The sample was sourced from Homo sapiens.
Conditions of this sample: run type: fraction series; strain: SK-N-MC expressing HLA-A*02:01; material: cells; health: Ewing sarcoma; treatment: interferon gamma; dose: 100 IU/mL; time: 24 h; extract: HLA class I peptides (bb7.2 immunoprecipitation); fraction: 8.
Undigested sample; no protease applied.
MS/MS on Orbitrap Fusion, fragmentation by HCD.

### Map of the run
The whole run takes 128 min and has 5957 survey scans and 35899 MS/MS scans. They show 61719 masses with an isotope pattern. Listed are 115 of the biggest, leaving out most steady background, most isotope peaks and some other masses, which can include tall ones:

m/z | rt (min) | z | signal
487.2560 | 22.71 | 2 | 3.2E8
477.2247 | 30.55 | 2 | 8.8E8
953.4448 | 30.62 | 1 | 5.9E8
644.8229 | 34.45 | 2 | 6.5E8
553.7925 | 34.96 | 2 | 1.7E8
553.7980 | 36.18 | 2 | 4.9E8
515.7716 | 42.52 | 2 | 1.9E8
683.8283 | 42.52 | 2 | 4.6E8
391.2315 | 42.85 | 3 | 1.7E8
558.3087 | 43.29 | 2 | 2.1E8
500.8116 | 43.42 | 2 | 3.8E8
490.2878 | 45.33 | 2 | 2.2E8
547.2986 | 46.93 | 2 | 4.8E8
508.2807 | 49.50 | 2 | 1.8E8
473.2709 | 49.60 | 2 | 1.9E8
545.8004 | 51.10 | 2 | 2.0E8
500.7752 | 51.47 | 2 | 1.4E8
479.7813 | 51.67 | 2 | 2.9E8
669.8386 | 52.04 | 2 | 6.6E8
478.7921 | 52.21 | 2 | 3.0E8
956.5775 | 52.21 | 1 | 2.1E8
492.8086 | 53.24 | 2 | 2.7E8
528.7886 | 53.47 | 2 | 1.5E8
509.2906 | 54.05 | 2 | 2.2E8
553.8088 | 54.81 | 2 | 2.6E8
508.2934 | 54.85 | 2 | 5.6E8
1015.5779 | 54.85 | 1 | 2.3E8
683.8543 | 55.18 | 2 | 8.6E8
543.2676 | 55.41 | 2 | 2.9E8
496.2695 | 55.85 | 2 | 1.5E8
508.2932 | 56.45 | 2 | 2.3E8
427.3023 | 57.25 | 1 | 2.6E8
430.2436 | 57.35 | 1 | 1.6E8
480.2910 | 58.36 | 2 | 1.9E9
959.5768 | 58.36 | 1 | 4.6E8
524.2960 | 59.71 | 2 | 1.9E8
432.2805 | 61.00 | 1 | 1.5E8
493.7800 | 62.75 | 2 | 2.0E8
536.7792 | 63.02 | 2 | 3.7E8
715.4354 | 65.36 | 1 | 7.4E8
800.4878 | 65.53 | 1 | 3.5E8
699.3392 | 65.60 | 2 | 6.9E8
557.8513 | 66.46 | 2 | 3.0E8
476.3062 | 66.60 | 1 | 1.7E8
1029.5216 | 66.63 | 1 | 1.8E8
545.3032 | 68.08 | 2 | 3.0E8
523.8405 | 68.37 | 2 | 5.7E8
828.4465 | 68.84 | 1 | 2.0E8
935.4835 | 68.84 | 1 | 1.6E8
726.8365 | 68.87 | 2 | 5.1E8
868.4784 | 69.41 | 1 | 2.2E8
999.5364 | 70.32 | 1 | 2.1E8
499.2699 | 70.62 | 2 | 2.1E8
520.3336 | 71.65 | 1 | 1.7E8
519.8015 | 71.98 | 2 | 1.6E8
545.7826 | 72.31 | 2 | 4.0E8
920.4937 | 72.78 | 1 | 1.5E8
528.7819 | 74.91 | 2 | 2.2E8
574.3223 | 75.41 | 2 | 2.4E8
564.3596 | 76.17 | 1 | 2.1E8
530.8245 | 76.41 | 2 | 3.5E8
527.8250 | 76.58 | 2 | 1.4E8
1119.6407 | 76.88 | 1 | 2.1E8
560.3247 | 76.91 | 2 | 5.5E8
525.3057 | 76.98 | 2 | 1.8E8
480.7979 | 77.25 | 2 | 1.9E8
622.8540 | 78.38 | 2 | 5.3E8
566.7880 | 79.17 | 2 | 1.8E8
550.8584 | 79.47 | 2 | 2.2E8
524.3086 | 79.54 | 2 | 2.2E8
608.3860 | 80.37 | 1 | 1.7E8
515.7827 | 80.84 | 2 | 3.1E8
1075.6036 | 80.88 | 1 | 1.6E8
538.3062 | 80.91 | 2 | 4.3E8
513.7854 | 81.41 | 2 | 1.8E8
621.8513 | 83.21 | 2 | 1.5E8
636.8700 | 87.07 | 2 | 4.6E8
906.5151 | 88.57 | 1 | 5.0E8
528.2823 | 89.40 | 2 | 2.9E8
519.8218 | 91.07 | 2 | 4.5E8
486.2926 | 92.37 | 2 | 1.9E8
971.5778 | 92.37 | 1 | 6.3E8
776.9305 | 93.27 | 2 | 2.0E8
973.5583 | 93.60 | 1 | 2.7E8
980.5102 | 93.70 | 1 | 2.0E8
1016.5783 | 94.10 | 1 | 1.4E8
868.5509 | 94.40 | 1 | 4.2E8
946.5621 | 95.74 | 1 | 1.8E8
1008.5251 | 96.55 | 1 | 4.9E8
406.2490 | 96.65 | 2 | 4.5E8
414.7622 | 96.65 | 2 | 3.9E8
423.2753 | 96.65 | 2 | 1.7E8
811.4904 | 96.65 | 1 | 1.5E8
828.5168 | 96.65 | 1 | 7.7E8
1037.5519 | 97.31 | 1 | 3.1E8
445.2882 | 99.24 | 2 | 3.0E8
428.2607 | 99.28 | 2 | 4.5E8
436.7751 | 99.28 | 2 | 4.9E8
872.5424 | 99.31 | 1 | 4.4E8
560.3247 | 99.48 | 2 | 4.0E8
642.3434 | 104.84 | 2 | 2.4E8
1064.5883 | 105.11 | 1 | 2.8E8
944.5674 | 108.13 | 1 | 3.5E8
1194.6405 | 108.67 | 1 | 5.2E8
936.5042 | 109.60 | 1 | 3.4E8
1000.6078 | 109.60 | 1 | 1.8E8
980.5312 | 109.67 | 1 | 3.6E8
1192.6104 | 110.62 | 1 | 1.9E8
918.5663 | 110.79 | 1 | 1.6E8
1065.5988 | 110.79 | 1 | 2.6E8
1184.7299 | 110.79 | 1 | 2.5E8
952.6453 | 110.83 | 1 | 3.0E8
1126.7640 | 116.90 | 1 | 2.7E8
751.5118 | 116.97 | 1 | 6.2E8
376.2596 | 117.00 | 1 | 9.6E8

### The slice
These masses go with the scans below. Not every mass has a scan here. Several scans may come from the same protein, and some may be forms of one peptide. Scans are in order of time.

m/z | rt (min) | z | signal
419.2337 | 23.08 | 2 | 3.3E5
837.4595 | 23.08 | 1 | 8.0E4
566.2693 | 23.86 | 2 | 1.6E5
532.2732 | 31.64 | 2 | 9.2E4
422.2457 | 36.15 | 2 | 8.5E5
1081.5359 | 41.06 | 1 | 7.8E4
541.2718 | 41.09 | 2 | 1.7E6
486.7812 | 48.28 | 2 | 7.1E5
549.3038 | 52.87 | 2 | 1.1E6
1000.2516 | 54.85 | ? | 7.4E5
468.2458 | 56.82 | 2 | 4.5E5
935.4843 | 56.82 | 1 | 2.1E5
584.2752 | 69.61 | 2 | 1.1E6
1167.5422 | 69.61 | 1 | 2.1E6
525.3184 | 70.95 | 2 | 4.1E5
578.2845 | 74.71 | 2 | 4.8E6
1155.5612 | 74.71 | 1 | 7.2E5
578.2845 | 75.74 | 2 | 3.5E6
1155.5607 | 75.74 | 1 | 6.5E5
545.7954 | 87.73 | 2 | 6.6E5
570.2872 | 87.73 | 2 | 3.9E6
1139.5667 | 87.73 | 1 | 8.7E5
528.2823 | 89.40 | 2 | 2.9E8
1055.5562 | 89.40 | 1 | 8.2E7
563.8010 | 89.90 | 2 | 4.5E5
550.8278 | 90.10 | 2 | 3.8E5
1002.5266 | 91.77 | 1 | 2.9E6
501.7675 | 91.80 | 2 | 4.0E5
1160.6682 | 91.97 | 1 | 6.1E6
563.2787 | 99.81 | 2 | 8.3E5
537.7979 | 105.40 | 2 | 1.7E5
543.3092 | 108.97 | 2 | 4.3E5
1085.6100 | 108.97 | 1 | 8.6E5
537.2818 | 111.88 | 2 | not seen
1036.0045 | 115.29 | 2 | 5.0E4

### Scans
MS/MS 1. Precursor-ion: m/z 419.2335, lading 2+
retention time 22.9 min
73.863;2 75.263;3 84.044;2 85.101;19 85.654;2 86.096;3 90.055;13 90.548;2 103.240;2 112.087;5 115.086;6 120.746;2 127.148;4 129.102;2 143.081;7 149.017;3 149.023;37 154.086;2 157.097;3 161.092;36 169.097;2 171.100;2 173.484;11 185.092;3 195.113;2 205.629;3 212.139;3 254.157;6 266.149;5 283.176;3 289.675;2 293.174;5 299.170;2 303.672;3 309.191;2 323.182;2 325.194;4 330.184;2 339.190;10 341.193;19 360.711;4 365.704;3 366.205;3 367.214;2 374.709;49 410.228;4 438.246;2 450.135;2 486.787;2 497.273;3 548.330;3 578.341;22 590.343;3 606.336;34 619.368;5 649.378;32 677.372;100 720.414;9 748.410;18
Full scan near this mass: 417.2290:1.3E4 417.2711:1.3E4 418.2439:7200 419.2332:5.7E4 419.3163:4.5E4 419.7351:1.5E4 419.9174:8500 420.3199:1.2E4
Match: SPRPPAAAA - 95%
Protein: Metal transporter CNNM1 (CNNM1, Q9NRU3)
What each peak is:
677.37: b7
374.71: b8++
161.09: y2
606.34: b6
649.38: a7
578.34: a6
341.19: b3
748.41: b8
90.06: y1
339.19: b7++
720.41: a8
143.08: y2-H2O
112.09: imm(R-NH3)
266.15: internal PPA
410.23: p-H2O++
157.10: a2
185.09: b2
590.34: internal PRPPAA
497.27: y6
365.70: b8-H2O++
303.67: b6++
438.25: b4
323.18: b3-H2O
330.18: b7-H2O++
195.11: internal PP
169.10: internal PA

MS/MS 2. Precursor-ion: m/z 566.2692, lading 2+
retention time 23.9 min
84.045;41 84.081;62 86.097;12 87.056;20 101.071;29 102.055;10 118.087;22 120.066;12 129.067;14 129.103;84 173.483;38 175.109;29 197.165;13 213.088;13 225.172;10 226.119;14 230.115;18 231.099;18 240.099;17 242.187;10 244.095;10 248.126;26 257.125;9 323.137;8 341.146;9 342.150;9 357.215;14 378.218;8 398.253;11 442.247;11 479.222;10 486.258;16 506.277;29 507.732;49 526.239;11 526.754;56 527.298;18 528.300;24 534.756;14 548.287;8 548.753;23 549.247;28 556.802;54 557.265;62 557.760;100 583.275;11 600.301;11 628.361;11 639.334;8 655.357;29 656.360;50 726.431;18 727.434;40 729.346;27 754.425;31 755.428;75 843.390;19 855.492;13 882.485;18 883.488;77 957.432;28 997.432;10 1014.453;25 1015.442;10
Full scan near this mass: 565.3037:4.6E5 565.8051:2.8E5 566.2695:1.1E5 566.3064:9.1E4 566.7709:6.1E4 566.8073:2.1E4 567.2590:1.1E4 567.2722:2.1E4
Match: KIDENENNGV - 99%
Protein: DDB1- and CUL4-associated factor 8 (DCAF8, Q5TAQ9)
What each peak is:
557.76: p-NH3++
557.27: p-H2O++
84.08: imm(K-NH3)
507.73: b9++
84.05: imm(E-H2O)
175.11: y2
957.43: b8
729.35: b6
1014.45: b9
118.09: y1
87.06: imm(N)
843.39: b7
486.26: b4
357.22: b3
86.10: imm(L/I)
583.28: b5-NH3
600.30: b5
102.06: imm(E)
479.22: b8++
242.19: b2
997.43: b9-NH3
Looks chimeric with: RIQEQVQQT (2+), giving y1 120.07, y2 248.13, b3 398.25, b4 527.30, b5 655.36, b6 754.43, b7 882.49

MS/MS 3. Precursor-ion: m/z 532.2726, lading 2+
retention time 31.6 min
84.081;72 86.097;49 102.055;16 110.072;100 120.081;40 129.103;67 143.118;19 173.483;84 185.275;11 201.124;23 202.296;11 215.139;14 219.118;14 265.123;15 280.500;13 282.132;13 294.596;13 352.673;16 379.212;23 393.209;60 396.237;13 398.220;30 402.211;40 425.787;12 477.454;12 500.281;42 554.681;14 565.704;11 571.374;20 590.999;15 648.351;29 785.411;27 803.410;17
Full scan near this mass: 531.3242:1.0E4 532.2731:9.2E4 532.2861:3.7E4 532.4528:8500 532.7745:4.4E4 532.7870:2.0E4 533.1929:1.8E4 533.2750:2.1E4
Match: no confident match

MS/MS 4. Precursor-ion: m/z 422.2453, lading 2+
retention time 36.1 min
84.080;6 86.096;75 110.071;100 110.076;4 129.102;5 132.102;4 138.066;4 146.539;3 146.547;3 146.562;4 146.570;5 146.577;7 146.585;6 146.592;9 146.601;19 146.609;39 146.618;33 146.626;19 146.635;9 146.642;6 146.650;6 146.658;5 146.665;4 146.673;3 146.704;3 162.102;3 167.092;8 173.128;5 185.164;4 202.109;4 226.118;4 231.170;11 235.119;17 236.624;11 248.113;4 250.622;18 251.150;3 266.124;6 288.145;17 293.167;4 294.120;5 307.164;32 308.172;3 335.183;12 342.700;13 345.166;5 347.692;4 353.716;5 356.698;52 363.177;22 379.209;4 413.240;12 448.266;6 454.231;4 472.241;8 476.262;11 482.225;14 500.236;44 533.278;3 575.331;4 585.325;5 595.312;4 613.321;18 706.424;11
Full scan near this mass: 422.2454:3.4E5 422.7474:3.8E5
Match: HPAGHLVL - 90%
Protein: Pumilio homolog 3 (PUM3, Q15397)
What each peak is:
110.07: imm(H)
86.10: imm(L/I)
356.70: b7++
500.24: b5
307.16: b6++
363.18: b4
250.62: b5++
613.32: b6
288.15: b3-H2O
235.12: b2
482.23: b5-H2O
335.18: a4
413.24: p-H2O++
706.42: y7
231.17: y2
476.26: internal PAGHL
472.24: a5
266.12: internal AGH
353.72: y7++
345.17: b4-H2O
585.33: a6
575.33: internal PAGHLV
595.31: b6-H2O
226.12: internal PAG
347.69: b7-H2O++
132.10: y1
379.21: internal AGHL
308.17: internal GHL
251.15: internal HL

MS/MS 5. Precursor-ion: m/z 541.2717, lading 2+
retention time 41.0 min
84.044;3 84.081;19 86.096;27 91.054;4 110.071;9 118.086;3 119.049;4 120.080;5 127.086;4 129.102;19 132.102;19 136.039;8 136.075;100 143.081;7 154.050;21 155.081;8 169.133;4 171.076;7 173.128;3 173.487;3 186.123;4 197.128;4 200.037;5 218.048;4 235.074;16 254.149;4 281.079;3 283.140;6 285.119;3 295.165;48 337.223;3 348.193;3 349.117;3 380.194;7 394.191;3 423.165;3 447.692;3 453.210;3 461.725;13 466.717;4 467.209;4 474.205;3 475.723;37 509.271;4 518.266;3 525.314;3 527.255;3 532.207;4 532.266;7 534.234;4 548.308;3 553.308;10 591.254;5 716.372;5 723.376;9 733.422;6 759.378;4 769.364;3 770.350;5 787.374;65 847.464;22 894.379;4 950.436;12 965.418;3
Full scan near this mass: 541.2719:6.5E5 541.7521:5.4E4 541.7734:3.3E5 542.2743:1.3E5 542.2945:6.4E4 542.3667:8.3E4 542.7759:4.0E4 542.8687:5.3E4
Match: SM(ox)NGKGPVYL - 99%
Protein: YTH domain-containing family protein 2 (YTHDF2, Q9Y5A9)
What each peak is:
136.08: imm(Y)
787.37: b8
295.17: y2
475.72: b9++
86.10: imm(L/I)
847.46: y8
84.08: imm(K-NH3)
132.10: y1
235.07: b2
950.44: b9
723.38: b8-CH4SO
155.08: internal GP
171.08: b2-CH4SO
532.27: p-H2O++
733.42: y7
770.35: b8-NH3
591.25: b6
534.23: b5
186.12: internal GK
127.09: internal GP-CO
759.38: a8
169.13: internal PV-CO
197.13: internal PV
466.72: b9-H2O++
467.21: b9-NH3++
254.15: internal GPV
509.27: p-CH4SO++
394.19: b8++
548.31: y5
527.26: b6-CH4SO
349.12: b3
285.12: b3-CH4SO
769.36: b8-H2O

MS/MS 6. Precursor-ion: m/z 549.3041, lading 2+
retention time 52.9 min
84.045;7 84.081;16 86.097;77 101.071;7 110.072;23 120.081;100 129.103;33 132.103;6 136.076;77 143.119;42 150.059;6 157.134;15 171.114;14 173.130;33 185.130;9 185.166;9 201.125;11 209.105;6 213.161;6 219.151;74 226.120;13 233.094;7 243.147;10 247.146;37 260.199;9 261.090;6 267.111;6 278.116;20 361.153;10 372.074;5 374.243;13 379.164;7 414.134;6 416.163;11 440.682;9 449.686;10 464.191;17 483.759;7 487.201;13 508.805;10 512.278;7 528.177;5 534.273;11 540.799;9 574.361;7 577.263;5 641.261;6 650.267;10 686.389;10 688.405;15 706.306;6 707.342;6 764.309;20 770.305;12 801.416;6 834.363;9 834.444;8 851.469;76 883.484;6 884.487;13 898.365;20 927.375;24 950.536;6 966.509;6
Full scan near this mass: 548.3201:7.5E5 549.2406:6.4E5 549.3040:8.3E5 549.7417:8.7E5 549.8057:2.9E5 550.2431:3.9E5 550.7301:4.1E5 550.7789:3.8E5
Match: FVYNTVNKI - 99%
Protein: Guanylate-binding protein 5 (GBP5, Q96PP8)
What each peak is:
120.08: imm(F)
136.08: imm(Y)
86.10: imm(L/I)
851.47: y7
219.15: a2
247.15: b2
173.13: internal TV-CO
278.12: internal YN
84.08: imm(K-NH3)
688.41: y6
374.24: y3
201.13: internal TV
361.15: internal YNT-H2O
243.15: internal NK
260.20: y2
540.80: p-NH3++
834.44: y7-NH3
379.16: internal YNT
574.36: y5
483.76: b8++
132.10: y1
950.54: y8
966.51: b8
707.34: b6-NH3
Looks chimeric with: GLYNYAHEM (2+), giving y1 150.06, b2 171.11, y3 416.16, y4 487.20, y5 650.27, y6 764.31, y7 927.38

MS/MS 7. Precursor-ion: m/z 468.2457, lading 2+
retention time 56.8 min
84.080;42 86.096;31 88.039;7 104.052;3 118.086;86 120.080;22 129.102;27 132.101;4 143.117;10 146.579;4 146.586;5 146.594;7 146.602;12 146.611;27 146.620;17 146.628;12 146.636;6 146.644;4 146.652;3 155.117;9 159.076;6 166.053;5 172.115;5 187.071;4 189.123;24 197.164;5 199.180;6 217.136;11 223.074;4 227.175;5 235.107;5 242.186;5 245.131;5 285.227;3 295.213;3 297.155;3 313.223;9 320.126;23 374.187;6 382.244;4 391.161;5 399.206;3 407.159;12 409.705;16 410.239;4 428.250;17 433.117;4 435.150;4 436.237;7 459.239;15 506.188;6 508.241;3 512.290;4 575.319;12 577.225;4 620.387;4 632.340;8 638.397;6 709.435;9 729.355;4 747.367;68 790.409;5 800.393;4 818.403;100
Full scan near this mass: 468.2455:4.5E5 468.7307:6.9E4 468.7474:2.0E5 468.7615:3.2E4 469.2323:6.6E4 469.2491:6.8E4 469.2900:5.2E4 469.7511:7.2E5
Match: KLADFGDAV - 99%
Protein: Triple functional domain protein (TRIO, O75962)
What each peak is:
818.40: b8
118.09: y1
747.37: b7
84.08: imm(K-NH3)
86.10: imm(L/I)
189.12: y2
320.13: internal DFG
120.08: imm(F)
428.25: b4
409.71: b8++
459.24: p-H2O++
575.32: b5
313.22: b3
632.34: b6
88.04: imm(D)
159.08: internal AD-CO
374.19: b7++
790.41: a8
391.16: internal ADFG
242.19: b2
187.07: internal AD
410.24: b4-H2O
729.36: b7-H2O
800.39: b8-H2O
435.15: internal DFGD
295.21: b3-H2O
508.24: y5
285.23: a3

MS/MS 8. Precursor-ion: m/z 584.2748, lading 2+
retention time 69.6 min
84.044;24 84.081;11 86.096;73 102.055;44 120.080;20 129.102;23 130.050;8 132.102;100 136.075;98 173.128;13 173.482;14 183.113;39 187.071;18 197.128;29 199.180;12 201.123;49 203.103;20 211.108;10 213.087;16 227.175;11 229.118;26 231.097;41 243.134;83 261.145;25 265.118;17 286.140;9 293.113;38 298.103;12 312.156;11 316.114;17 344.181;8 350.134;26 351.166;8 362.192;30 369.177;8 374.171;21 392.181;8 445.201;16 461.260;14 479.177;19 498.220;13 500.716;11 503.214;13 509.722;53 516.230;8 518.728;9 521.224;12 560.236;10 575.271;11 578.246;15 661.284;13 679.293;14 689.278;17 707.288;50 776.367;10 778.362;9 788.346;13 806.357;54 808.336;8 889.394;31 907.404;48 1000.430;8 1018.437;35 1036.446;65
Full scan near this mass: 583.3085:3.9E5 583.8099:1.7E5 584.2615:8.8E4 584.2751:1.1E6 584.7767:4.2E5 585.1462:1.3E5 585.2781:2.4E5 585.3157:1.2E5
Match: EVYEGEVTEL - 99%
Protein: RuvB-like 1 (RUVBL1, Q9Y265)
What each peak is:
132.10: y1
136.08: imm(Y)
243.13: y2-H2O
86.10: imm(L/I)
1036.45: b9
806.36: b7
707.29: b6
201.12: a2
907.40: b8
102.06: a1
231.10: internal TE
293.11: internal YE
1018.44: b9-H2O
889.39: b8-H2O
362.19: y3
350.13: internal YEG
229.12: b2
261.15: y2
84.04: imm(E-H2O)
374.17: b3-H2O
203.10: internal TE-CO
479.18: internal YEGE
187.07: internal EG
316.11: internal EGE
689.28: b6-H2O
265.12: internal YE-CO
213.09: internal TE-H2O
578.25: b5
461.26: y4
679.29: a6
788.35: b7-H2O
503.21: b4-H2O
521.22: b4
298.10: internal EGE-H2O
575.27: p-H2O++
211.11: b2-H2O
560.24: b5-H2O
776.37: y7
286.14: internal GEV
778.36: a7
344.18: y3-H2O
392.18: b3

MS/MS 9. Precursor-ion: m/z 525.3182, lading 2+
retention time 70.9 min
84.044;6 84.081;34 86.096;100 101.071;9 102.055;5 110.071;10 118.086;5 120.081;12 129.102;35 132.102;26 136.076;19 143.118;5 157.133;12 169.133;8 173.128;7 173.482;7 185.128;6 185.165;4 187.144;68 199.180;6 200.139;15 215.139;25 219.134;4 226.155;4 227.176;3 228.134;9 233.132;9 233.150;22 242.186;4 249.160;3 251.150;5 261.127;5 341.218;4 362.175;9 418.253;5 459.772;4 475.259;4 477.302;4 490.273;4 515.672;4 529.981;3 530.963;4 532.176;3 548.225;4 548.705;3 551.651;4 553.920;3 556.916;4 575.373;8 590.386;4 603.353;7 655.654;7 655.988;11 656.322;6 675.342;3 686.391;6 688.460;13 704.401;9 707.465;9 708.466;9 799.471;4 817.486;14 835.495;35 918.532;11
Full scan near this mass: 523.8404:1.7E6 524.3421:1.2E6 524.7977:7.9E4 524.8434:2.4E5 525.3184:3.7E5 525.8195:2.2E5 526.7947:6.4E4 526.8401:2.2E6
Match: TLM(ox)IKTITL - 99%
Protein: H(+)/Cl(-) exchange transporter 3 (CLCN3, P51790)
What each peak is:
86.10: imm(L/I)
187.14: a2
835.50: y7
84.08: imm(K-NH3)
132.10: y1
215.14: b2
233.15: y2
817.49: b7
688.46: y6
918.53: b8
704.40: b6
362.18: b3
233.13: internal LM(ox)-CO
575.37: y5
603.35: b5
686.39: b6-H2O
418.25: y7++
261.13: internal LM(ox)
475.26: b4
459.77: b8++
490.27: internal M(ox)IKT
799.47: b7-H2O
242.19: internal IK

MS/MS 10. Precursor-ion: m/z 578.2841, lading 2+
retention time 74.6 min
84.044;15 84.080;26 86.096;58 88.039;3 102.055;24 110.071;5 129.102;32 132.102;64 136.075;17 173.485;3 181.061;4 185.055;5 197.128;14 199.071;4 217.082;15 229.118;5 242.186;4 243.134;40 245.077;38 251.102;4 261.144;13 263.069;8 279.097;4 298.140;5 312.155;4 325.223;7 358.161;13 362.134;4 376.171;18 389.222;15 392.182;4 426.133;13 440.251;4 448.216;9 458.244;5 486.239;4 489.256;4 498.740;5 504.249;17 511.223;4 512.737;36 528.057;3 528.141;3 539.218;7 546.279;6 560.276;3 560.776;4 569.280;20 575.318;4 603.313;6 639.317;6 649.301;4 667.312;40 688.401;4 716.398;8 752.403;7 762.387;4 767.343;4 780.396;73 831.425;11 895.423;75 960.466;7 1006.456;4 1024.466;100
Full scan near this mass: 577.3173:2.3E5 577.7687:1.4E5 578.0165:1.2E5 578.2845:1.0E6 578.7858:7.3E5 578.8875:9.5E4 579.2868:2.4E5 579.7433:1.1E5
Match: KLM(ox)DYIDEL - 99%
Protein: Leucine-rich repeat and coiled-coil domain-containing protein 1 (LRRCC1, Q9C099)
What each peak is:
1024.47: b8
895.42: b7
780.40: b6
132.10: y1
86.10: imm(L/I)
667.31: b5
243.13: y2-H2O
245.08: internal DE
512.74: b8++
84.08: imm(K-NH3)
102.06: imm(E)
569.28: p-H2O++
376.17: y3
136.08: imm(Y)
504.25: b4
217.08: internal DE-CO
389.22: b3
84.04: imm(E-H2O)
358.16: y3-H2O
426.13: internal M(ox)DY
261.14: y2
831.43: b7-CH4SO
448.22: b7++
263.07: internal M(ox)D
716.40: b6-CH4SO
752.40: a6
325.22: b3-CH4SO
539.22: internal LM(ox)DY
960.47: b8-CH4SO
603.31: b5-CH4SO
639.32: a5
229.12: internal ID
489.26: y4
440.25: b4-CH4SO
1006.46: b8-H2O
251.10: internal DY-CO
649.30: b5-H2O
279.10: internal DY
392.18: internal DYI
486.24: b4-H2O
762.39: b6-H2O
242.19: b2
767.34: y6
88.04: imm(D)

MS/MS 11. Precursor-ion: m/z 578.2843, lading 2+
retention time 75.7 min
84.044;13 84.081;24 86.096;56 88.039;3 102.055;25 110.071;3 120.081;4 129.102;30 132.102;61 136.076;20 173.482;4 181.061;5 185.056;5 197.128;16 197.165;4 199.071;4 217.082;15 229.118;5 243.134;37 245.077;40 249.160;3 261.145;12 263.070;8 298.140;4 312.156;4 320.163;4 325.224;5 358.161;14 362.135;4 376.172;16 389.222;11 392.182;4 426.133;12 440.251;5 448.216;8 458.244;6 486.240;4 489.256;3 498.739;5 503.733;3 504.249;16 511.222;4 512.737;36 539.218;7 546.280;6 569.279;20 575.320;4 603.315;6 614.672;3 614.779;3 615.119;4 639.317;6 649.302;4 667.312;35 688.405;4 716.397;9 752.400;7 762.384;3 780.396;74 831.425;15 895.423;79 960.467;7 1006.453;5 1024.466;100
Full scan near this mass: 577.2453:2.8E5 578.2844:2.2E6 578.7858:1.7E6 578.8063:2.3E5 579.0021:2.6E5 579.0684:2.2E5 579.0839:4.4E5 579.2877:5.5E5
The same precursor as scan 10. The peaks in common include that scan's b7, b7++, b8, b8++, y1, y2, y3 and y4.
Match: KLM(ox)DYIDEL - 99%
Protein: Leucine-rich repeat and coiled-coil domain-containing protein 1 (LRRCC1, Q9C099)
What each peak is:
1024.47: b8
895.42: b7
780.40: b6
132.10: y1
86.10: imm(L/I)
245.08: internal DE
243.13: y2-H2O
512.74: b8++
667.31: b5
102.06: imm(E)
84.08: imm(K-NH3)
136.08: imm(Y)
569.28: p-H2O++
504.25: b4
376.17: y3
217.08: internal DE-CO
831.43: b7-CH4SO
358.16: y3-H2O
84.04: imm(E-H2O)
426.13: internal M(ox)DY
261.15: y2
389.22: b3
716.40: b6-CH4SO
448.22: b7++
263.07: internal M(ox)D
960.47: b8-CH4SO
539.22: internal LM(ox)DY
752.40: a6
603.32: b5-CH4SO
639.32: a5
229.12: internal ID
325.22: b3-CH4SO
440.25: b4-CH4SO
1006.45: b8-H2O
486.24: b4-H2O
649.30: b5-H2O
392.18: internal DYI
489.26: y4
503.73: b8-H2O++
762.38: b6-H2O
88.04: imm(D)

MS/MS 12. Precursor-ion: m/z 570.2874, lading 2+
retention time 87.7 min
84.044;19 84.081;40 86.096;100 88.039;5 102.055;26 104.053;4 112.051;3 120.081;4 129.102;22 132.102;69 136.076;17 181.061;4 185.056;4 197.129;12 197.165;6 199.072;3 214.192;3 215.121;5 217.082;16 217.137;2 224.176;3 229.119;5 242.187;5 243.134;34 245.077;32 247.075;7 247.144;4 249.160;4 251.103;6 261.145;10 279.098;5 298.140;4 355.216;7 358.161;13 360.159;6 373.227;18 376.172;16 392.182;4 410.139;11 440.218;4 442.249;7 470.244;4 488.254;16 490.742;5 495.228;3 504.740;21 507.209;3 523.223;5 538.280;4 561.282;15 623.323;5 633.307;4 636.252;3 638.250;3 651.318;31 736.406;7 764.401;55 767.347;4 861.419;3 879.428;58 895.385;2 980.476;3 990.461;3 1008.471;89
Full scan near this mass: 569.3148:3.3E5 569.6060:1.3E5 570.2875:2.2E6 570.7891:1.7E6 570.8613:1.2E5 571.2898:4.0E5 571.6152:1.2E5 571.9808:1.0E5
Relative to scan 10, the neutral mass is about 15.99 Da lighter. Recurring here: that scan's b2, y1, y2, y3 and y6. Moved by the same mass: scan 10's b3 to 373.23, b4 to 488.25, b5 to 651.32, b6 to 764.40, b7 to 879.43.
Match: KLMDYIDEL - 99%
Protein: Leucine-rich repeat and coiled-coil domain-containing protein 1 (LRRCC1, Q9C099)
What each peak is:
86.10: imm(L/I)
1008.47: b8
132.10: y1
879.43: b7
764.40: b6
84.08: imm(K-NH3)
243.13: y2-H2O
245.08: internal DE
651.32: b5
102.06: imm(E)
504.74: b8++
84.04: imm(E-H2O)
373.23: b3
136.08: imm(Y)
488.25: b4
376.17: y3
217.08: internal DE-CO
561.28: p-H2O++
358.16: y3-H2O
410.14: internal MDY
261.15: y2
736.41: a6
247.08: internal MD
355.22: b3-H2O
251.10: internal DY-CO
360.16: internal LMD
623.32: a5
229.12: internal ID
279.10: internal DY
88.04: imm(D)
242.19: b2
523.22: internal LMDY
392.18: internal DYI
470.24: b4-H2O
633.31: b5-H2O
440.22: b7++
767.35: y6
104.05: imm(M)
990.46: b8-H2O
214.19: a2
980.48: a8
224.18: b2-H2O
507.21: internal DYID
861.42: b7-H2O

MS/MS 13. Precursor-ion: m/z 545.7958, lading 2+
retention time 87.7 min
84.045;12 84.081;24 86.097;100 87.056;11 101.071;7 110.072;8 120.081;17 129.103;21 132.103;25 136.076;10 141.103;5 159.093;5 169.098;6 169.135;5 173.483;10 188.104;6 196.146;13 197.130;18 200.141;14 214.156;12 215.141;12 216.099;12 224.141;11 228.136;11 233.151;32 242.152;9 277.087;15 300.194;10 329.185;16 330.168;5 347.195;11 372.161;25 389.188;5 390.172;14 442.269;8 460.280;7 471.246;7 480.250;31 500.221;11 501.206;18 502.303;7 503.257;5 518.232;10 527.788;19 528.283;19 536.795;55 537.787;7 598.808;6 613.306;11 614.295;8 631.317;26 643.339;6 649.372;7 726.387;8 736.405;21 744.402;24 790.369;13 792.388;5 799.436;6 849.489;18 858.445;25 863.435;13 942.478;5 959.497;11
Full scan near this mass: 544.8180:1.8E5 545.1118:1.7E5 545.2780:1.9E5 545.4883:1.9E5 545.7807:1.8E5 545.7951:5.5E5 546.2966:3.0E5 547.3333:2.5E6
Match: QLM(ox)EILNTL - 99%
Protein: Alsin (ALS2, Q96Q42)
What each peak is:
86.10: imm(L/I)
536.80: p-H2O++
233.15: y2
631.32: b5
858.45: b7
372.16: b3-NH3
132.10: y1
744.40: b6
501.21: b4-NH3
329.19: y3-H2O
277.09: internal M(ox)E
390.17: internal LM(ox)E
200.14: internal LN-CO
214.16: a2
84.05: imm(E-H2O)
216.10: internal NT
215.14: y2-H2O
228.14: internal LN
500.22: b4-H2O
613.31: b5-H2O
347.20: y3
87.06: imm(N)
959.50: b8
224.14: b2-H2O
518.23: b4
242.15: b2
614.30: b5-NH3
726.39: b6-H2O
442.27: y4-H2O
101.07: a1
460.28: y4
188.10: internal NT-CO
389.19: b3
503.26: internal LM(ox)EI
330.17: y3-NH3
Looks chimeric with: QLLSFVRDL (2+), giving y4 502.30, y5 649.37, y6 736.41, y7 849.49

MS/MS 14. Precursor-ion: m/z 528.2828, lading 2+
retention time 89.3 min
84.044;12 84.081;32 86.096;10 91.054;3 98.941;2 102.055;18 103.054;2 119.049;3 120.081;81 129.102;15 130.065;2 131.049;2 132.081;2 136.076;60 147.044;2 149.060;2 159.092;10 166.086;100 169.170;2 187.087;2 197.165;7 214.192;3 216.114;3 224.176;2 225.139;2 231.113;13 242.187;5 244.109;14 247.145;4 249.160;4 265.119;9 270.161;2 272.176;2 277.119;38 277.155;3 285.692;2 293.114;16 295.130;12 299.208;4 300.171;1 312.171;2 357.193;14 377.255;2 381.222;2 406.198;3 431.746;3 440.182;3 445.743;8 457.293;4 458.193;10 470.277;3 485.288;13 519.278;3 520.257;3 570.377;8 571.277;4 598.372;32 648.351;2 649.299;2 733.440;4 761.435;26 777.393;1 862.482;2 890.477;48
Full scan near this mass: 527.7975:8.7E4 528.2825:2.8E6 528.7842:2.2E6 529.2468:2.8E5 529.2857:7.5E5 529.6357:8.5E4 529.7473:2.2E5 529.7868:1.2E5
Match: KLGWIYEF - 99%
Protein: Protein yippee-like 5 (YPEL5, P62699)
What each peak is:
166.09: y1
120.08: imm(F)
136.08: imm(Y)
890.48: b7
277.12: y2-H2O
84.08: imm(K-NH3)
598.37: b5
761.44: b6
102.06: imm(E)
293.11: internal YE
244.11: internal GW
357.19: internal LGW
485.29: b4
84.04: imm(E-H2O)
295.13: y2
86.10: imm(L/I)
458.19: y3
159.09: imm(W)
265.12: internal YE-CO
570.38: a5
445.74: b7++
242.19: b2
457.29: a4
571.28: y4
249.16: internal IY-CO
733.44: a6
299.21: b3
214.19: a2
277.16: internal IY
406.20: internal IYE
440.18: y3-H2O
519.28: p-H2O++
216.11: internal GW-CO
470.28: internal LGWI
520.26: internal GWIY
272.18: internal WI-CO
381.22: b6++
862.48: a7
224.18: b2-H2O
300.17: internal WI

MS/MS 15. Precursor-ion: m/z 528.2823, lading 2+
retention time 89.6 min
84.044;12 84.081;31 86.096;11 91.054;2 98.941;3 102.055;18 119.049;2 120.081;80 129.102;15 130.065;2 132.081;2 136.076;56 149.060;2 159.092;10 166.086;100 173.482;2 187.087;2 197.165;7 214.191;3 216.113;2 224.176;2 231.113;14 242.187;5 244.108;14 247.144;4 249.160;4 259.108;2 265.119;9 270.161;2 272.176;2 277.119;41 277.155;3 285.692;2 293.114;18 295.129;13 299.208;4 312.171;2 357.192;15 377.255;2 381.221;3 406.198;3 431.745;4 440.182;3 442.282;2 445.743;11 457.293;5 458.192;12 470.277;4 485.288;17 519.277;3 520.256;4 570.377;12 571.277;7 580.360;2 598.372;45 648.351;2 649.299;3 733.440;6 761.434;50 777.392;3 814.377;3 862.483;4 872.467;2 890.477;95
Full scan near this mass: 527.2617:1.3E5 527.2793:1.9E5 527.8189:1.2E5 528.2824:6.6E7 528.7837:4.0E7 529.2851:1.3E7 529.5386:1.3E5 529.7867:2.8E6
The same precursor as scan 14 and at about the same time. Recurring here: that scan's b6, b6++, b7, b7++, y1, y2, y3 and y4.
Match: KLGWIYEF - 99%
Protein: Protein yippee-like 5 (YPEL5, P62699)
What each peak is:
166.09: y1
890.48: b7
120.08: imm(F)
136.08: imm(Y)
761.43: b6
598.37: b5
277.12: y2-H2O
84.08: imm(K-NH3)
102.06: imm(E)
293.11: internal YE
485.29: b4
357.19: internal LGW
244.11: internal GW
295.13: y2
458.19: y3
570.38: a5
84.04: imm(E-H2O)
445.74: b7++
86.10: imm(L/I)
159.09: imm(W)
265.12: internal YE-CO
571.28: y4
733.44: a6
457.29: a4
242.19: b2
249.16: internal IY-CO
862.48: a7
299.21: b3
470.28: internal LGWI
520.26: internal GWIY
406.20: internal IYE
277.16: internal IY
519.28: p-H2O++
381.22: b6++
214.19: a2
814.38: y6
440.18: y3-H2O
872.47: b7-H2O
216.11: internal GW-CO
580.36: b5-H2O
224.18: b2-H2O

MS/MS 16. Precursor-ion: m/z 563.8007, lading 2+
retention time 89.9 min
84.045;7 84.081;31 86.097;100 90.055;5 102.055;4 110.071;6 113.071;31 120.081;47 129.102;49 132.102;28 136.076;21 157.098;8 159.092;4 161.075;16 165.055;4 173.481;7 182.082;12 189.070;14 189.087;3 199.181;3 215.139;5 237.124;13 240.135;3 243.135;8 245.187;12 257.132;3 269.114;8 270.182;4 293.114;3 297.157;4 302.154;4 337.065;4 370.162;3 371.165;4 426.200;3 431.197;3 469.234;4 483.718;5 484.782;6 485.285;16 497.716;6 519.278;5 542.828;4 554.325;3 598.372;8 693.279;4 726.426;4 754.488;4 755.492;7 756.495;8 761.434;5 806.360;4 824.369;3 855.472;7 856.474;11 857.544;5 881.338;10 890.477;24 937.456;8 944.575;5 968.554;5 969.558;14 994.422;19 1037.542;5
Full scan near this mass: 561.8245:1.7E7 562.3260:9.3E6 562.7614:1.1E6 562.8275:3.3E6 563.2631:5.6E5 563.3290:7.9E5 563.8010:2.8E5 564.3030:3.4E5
Relative to scan 14, the neutral mass is about 71.04 Da heavier. Shared peaks include that scan's b4, b5, b6 and b7. Shifted by that mass: that scan's y1 to 237.12 (y2 here).
Match: KLGWIYEFA - 99%
Protein: Protein yippee-like 5 (YPEL5, P62699)
What each peak is:
86.10: imm(L/I)
120.08: imm(F)
84.08: imm(K-NH3)
890.48: b7
136.08: imm(Y)
485.29: b4
237.12: y2
598.37: b5
84.05: imm(E-H2O)
761.43: b6
519.28: b8++
1037.54: b8
90.06: y1
102.06: imm(E)
159.09: imm(W)

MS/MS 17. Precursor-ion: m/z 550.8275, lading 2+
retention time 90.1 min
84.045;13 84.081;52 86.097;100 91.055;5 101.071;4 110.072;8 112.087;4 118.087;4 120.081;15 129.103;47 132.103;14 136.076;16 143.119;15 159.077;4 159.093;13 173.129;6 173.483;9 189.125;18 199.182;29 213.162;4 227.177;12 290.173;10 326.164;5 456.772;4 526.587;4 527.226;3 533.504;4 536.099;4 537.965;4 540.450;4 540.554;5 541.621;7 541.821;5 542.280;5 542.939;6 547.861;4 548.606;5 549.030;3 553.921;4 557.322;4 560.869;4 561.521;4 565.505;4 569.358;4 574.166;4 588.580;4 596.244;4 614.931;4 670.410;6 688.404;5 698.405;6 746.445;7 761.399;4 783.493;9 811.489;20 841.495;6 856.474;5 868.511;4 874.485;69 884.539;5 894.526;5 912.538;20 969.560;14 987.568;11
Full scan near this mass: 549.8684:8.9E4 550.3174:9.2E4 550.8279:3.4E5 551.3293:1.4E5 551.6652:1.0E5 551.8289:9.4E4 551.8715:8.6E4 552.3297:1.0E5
Match: LLWRELTGI - 99%
Protein: CAAX prenyl protease 2 (RCE1, Q9Y256)
What each peak is:
86.10: imm(L/I)
874.49: y7
199.18: a2
811.49: b6
912.54: b7
189.13: y2
132.10: y1
969.56: b8
159.09: imm(W)
84.05: imm(E-H2O)
227.18: b2
987.57: y8
290.17: y3
783.49: a6
698.41: b5
670.41: a5
894.53: b7-H2O
884.54: a7
856.47: y7-H2O
688.40: y6
541.82: p-H2O++
569.36: b4
159.08: internal TG
112.09: imm(R-NH3)
456.77: b7++

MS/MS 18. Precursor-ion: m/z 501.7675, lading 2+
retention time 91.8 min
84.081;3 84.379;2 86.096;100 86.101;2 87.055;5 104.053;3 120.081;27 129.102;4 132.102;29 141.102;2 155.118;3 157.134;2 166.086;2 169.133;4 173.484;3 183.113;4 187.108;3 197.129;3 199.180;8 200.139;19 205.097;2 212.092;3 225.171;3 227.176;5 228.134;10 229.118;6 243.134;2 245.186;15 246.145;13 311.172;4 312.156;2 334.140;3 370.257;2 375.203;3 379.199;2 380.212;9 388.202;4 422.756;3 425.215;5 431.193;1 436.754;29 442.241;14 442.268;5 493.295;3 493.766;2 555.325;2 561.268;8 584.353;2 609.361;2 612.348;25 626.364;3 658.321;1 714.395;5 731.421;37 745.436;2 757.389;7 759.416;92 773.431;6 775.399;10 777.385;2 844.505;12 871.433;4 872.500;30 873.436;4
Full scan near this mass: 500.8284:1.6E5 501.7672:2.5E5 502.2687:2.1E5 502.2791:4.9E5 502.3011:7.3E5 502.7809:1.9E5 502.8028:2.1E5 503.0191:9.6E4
Match: NIFGEPVNL - 99%
Protein: Leucine-rich repeat and coiled-coil domain-containing protein 1 (LRRCC1, Q9C099)
What each peak is:
86.10: imm(L/I)
132.10: y1
120.08: imm(F)
200.14: a2
246.15: y2
228.13: b2
775.40: y7
561.27: b5
757.39: b7
229.12: y2-NH3
442.27: y4
87.06: a1
311.17: internal PVN
871.43: b8
375.20: b3
334.14: internal FGE
658.32: b6
431.19: internal FGEP

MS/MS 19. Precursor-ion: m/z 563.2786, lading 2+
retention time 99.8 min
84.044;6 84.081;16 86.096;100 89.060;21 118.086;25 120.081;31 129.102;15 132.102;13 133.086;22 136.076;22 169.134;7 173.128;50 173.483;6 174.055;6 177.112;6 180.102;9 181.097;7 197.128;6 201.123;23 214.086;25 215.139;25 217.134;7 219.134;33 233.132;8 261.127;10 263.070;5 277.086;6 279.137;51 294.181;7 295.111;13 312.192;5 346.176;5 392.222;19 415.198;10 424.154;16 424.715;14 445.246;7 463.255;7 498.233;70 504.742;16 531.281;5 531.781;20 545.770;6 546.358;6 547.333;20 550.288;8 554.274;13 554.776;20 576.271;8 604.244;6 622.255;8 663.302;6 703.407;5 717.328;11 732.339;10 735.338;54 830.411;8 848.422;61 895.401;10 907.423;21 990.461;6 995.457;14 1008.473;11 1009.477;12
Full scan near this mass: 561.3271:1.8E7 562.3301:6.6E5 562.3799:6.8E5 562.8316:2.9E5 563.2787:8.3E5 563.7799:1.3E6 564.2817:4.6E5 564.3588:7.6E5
Match: SILDM(ox)SPFTV - 99%
Protein: H(+)/Cl(-) exchange transporter 3 (CLCN3, P51790)
What each peak is:
86.10: imm(L/I)
173.13: a2
219.13: y2
120.08: imm(F)
118.09: y1
201.12: b2
907.42: b8
554.27: p-H2O++
1009.48: b9 isotope
1008.47: b9
550.29: y5
576.27: b5
463.26: y4
445.25: y4-H2O
663.30: b6
990.46: b9-H2O
531.28: p-CH4SO++
346.18: internal PFT

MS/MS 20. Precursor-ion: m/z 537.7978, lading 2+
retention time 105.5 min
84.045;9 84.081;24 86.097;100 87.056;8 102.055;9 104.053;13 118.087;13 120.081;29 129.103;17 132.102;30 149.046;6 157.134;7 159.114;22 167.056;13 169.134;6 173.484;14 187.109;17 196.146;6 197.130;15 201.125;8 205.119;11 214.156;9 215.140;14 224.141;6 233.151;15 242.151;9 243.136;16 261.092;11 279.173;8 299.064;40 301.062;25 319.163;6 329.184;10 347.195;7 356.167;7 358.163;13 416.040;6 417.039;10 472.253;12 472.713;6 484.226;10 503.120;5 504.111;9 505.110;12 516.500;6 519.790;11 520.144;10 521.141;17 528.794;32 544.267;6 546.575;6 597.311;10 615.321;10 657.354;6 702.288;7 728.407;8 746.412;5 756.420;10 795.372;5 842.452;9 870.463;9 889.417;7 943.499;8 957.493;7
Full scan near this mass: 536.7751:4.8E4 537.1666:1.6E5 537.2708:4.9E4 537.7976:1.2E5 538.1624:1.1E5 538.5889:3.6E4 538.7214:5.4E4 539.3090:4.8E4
Against scan 13, the neutral mass is about 16.00 Da lighter. Recurring here: that scan's b2, y1, y2 and y3. Shifted by that mass: that scan's b5 to 615.32, b6 to 728.41, b7 to 842.45, b8 to 943.50.
Match: QLMEILNTL - 99%
Protein: Alsin (ALS2, Q96Q42)
What each peak is:
86.10: imm(L/I)
528.79: p-H2O++
132.10: y1
233.15: y2
215.14: y2-H2O
104.05: imm(M)
484.23: b4-H2O
329.18: y3-H2O
597.31: b5-H2O
615.32: b5
102.06: imm(E)
214.16: a2
842.45: b7
242.15: b2
84.05: imm(E-H2O)
728.41: b6
87.06: imm(N)
943.50: b8
347.20: y3
356.17: b3-NH3
224.14: b2-H2O

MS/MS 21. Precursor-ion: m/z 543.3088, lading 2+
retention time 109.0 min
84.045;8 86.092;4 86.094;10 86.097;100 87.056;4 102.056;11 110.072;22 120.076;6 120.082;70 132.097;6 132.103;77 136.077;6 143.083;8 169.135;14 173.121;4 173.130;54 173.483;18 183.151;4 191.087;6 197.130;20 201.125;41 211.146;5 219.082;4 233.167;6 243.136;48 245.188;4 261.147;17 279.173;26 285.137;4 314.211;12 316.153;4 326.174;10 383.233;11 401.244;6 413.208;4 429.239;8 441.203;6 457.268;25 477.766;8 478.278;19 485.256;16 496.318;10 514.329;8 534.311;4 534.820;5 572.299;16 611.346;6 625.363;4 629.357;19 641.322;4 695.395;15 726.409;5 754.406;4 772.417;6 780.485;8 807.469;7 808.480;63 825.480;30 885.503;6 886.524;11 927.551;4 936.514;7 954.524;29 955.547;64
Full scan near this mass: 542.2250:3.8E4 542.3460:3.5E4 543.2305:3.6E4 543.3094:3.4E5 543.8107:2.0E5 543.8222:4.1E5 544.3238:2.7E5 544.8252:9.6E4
Match: SLLSLDPVEL - 99%
Protein: Metal transporter CNNM1 (CNNM1, Q9NRU3)
What each peak is:
86.10: imm(L/I)
132.10: y1
173.13: a2
243.14: y2-H2O
201.13: b2
825.48: b8
954.52: b9
457.27: y4
197.13: internal PV
629.36: b6
261.15: y2
572.30: y5
169.14: internal PV-CO
314.21: b3
383.23: b4-H2O
102.06: imm(E)
326.17: internal LDP
496.32: b5-H2O
514.33: b5
429.24: internal LSLD
84.05: imm(E-H2O)
936.51: b9-H2O
807.47: b8-H2O
885.50: y8
772.42: y7
611.35: b6-H2O
441.20: internal DPVE
401.24: b4
726.41: b7
316.15: internal SLD
754.41: y7-H2O
413.21: internal SLDP
534.31: p-H2O++

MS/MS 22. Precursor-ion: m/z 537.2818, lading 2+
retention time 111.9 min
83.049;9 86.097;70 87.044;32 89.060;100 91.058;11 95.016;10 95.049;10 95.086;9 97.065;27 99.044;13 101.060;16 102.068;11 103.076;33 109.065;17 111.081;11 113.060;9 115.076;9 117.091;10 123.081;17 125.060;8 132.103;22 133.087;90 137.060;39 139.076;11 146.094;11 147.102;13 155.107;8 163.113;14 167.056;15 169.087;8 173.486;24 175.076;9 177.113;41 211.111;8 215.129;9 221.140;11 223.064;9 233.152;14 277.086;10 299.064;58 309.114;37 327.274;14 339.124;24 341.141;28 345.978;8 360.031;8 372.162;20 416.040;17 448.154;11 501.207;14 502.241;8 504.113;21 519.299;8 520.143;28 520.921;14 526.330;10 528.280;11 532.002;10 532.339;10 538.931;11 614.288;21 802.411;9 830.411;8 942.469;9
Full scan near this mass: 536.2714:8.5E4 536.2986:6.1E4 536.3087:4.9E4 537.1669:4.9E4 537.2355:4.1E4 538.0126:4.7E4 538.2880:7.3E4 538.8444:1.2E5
Against scan 13, the neutral mass is about 17.03 Da lighter. Shared peaks include scan 13's y1 and y2. Moved by the same mass: that scan's b3 to 372.16, b4 to 501.21, b5 to 614.29, b8 to 942.47.
Match: (pyro)-QLM(ox)EILNTL - 90%
Protein: Alsin (ALS2, Q96Q42)
What each peak is:
86.10: imm(L/I)
132.10: y1
614.29: b5
372.16: b3
233.15: y2
501.21: b4
528.28: p-H2O++
942.47: b8

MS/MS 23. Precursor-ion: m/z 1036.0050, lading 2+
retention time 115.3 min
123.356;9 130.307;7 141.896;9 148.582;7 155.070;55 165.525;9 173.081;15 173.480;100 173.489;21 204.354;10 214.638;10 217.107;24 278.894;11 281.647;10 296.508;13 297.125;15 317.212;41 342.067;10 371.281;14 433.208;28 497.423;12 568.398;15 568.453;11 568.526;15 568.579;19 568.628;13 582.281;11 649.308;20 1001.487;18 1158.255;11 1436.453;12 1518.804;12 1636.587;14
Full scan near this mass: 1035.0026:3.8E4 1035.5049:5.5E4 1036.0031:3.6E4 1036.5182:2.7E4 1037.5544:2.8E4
Match: no peptide assigned

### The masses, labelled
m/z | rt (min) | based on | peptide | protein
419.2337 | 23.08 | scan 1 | SPRPPAAAA | CNNM1
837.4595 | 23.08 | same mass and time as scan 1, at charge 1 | SPRPPAAAA | CNNM1
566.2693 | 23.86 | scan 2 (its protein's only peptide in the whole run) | KIDENENNGV | DCAF8 (rests on one peptide)
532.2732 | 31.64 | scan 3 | unknown | -
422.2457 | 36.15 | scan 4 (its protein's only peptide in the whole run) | HPAGHLVL | PUM3 (rests on one peptide)
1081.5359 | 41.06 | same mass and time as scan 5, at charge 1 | SM(ox)NGKGPVYL | YTHDF2
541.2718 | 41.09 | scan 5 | SM(ox)NGKGPVYL | YTHDF2
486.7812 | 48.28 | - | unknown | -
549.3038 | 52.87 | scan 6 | FVYNTVNKI | GBP5
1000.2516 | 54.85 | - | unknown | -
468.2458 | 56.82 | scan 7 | KLADFGDAV | TRIO
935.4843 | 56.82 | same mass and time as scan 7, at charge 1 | KLADFGDAV | TRIO
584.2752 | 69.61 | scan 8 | EVYEGEVTEL | RUVBL1
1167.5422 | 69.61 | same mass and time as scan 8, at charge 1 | EVYEGEVTEL | RUVBL1
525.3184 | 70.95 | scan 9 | TLM(ox)IKTITL | CLCN3
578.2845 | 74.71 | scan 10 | KLM(ox)DYIDEL | LRRCC1
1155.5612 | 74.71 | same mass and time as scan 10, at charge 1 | KLM(ox)DYIDEL | LRRCC1
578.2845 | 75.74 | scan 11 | KLM(ox)DYIDEL | LRRCC1
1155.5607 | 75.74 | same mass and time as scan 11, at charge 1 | KLM(ox)DYIDEL | LRRCC1
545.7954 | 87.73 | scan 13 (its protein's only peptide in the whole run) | QLM(ox)EILNTL | ALS2 (rests on one peptide)
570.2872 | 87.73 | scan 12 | KLMDYIDEL | LRRCC1
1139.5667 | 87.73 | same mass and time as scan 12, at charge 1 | KLMDYIDEL | LRRCC1
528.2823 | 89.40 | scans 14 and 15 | KLGWIYEF | YPEL5
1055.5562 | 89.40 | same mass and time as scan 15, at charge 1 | KLGWIYEF | YPEL5
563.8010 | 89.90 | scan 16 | KLGWIYEFA | YPEL5
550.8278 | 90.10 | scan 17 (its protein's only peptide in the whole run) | LLWRELTGI | RCE1 (rests on one peptide)
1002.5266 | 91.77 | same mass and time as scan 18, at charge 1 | NIFGEPVNL | LRRCC1
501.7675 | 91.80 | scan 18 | NIFGEPVNL | LRRCC1
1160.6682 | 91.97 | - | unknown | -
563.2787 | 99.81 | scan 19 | SILDM(ox)SPFTV | CLCN3
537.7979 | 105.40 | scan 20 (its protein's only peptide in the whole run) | QLMEILNTL | ALS2 (rests on one peptide)
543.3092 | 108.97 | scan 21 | SLLSLDPVEL | CNNM1
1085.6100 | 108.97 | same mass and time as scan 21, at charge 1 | SLLSLDPVEL | CNNM1
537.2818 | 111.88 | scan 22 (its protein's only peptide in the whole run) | (pyro)-QLM(ox)EILNTL | ALS2 (rests on one peptide)
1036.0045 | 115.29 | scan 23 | unknown | -

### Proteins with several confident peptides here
- Scans 1 and 21: 2 peptides of Metal transporter CNNM1 (CNNM1, Q9NRU3). These scans cover residues 32-40 and 245-254 of its 951 residues.
- Scans 9 and 19: 2 peptides of H(+)/Cl(-) exchange transporter 3 (CLCN3, P51790). These scans cover residues 261-269 and 753-762 of its 818 residues.
- Scans 10, 11, 12 and 18: 2 peptides of Leucine-rich repeat and coiled-coil domain-containing protein 1 (LRRCC1, Q9C099). These scans cover residues 201-209 and 446-454 of its 1032 residues.
- Scans 14, 15 and 16: 2 peptides of Protein yippee-like 5 (YPEL5, P62699). These scans cover residues 79-87 of its 121 residues.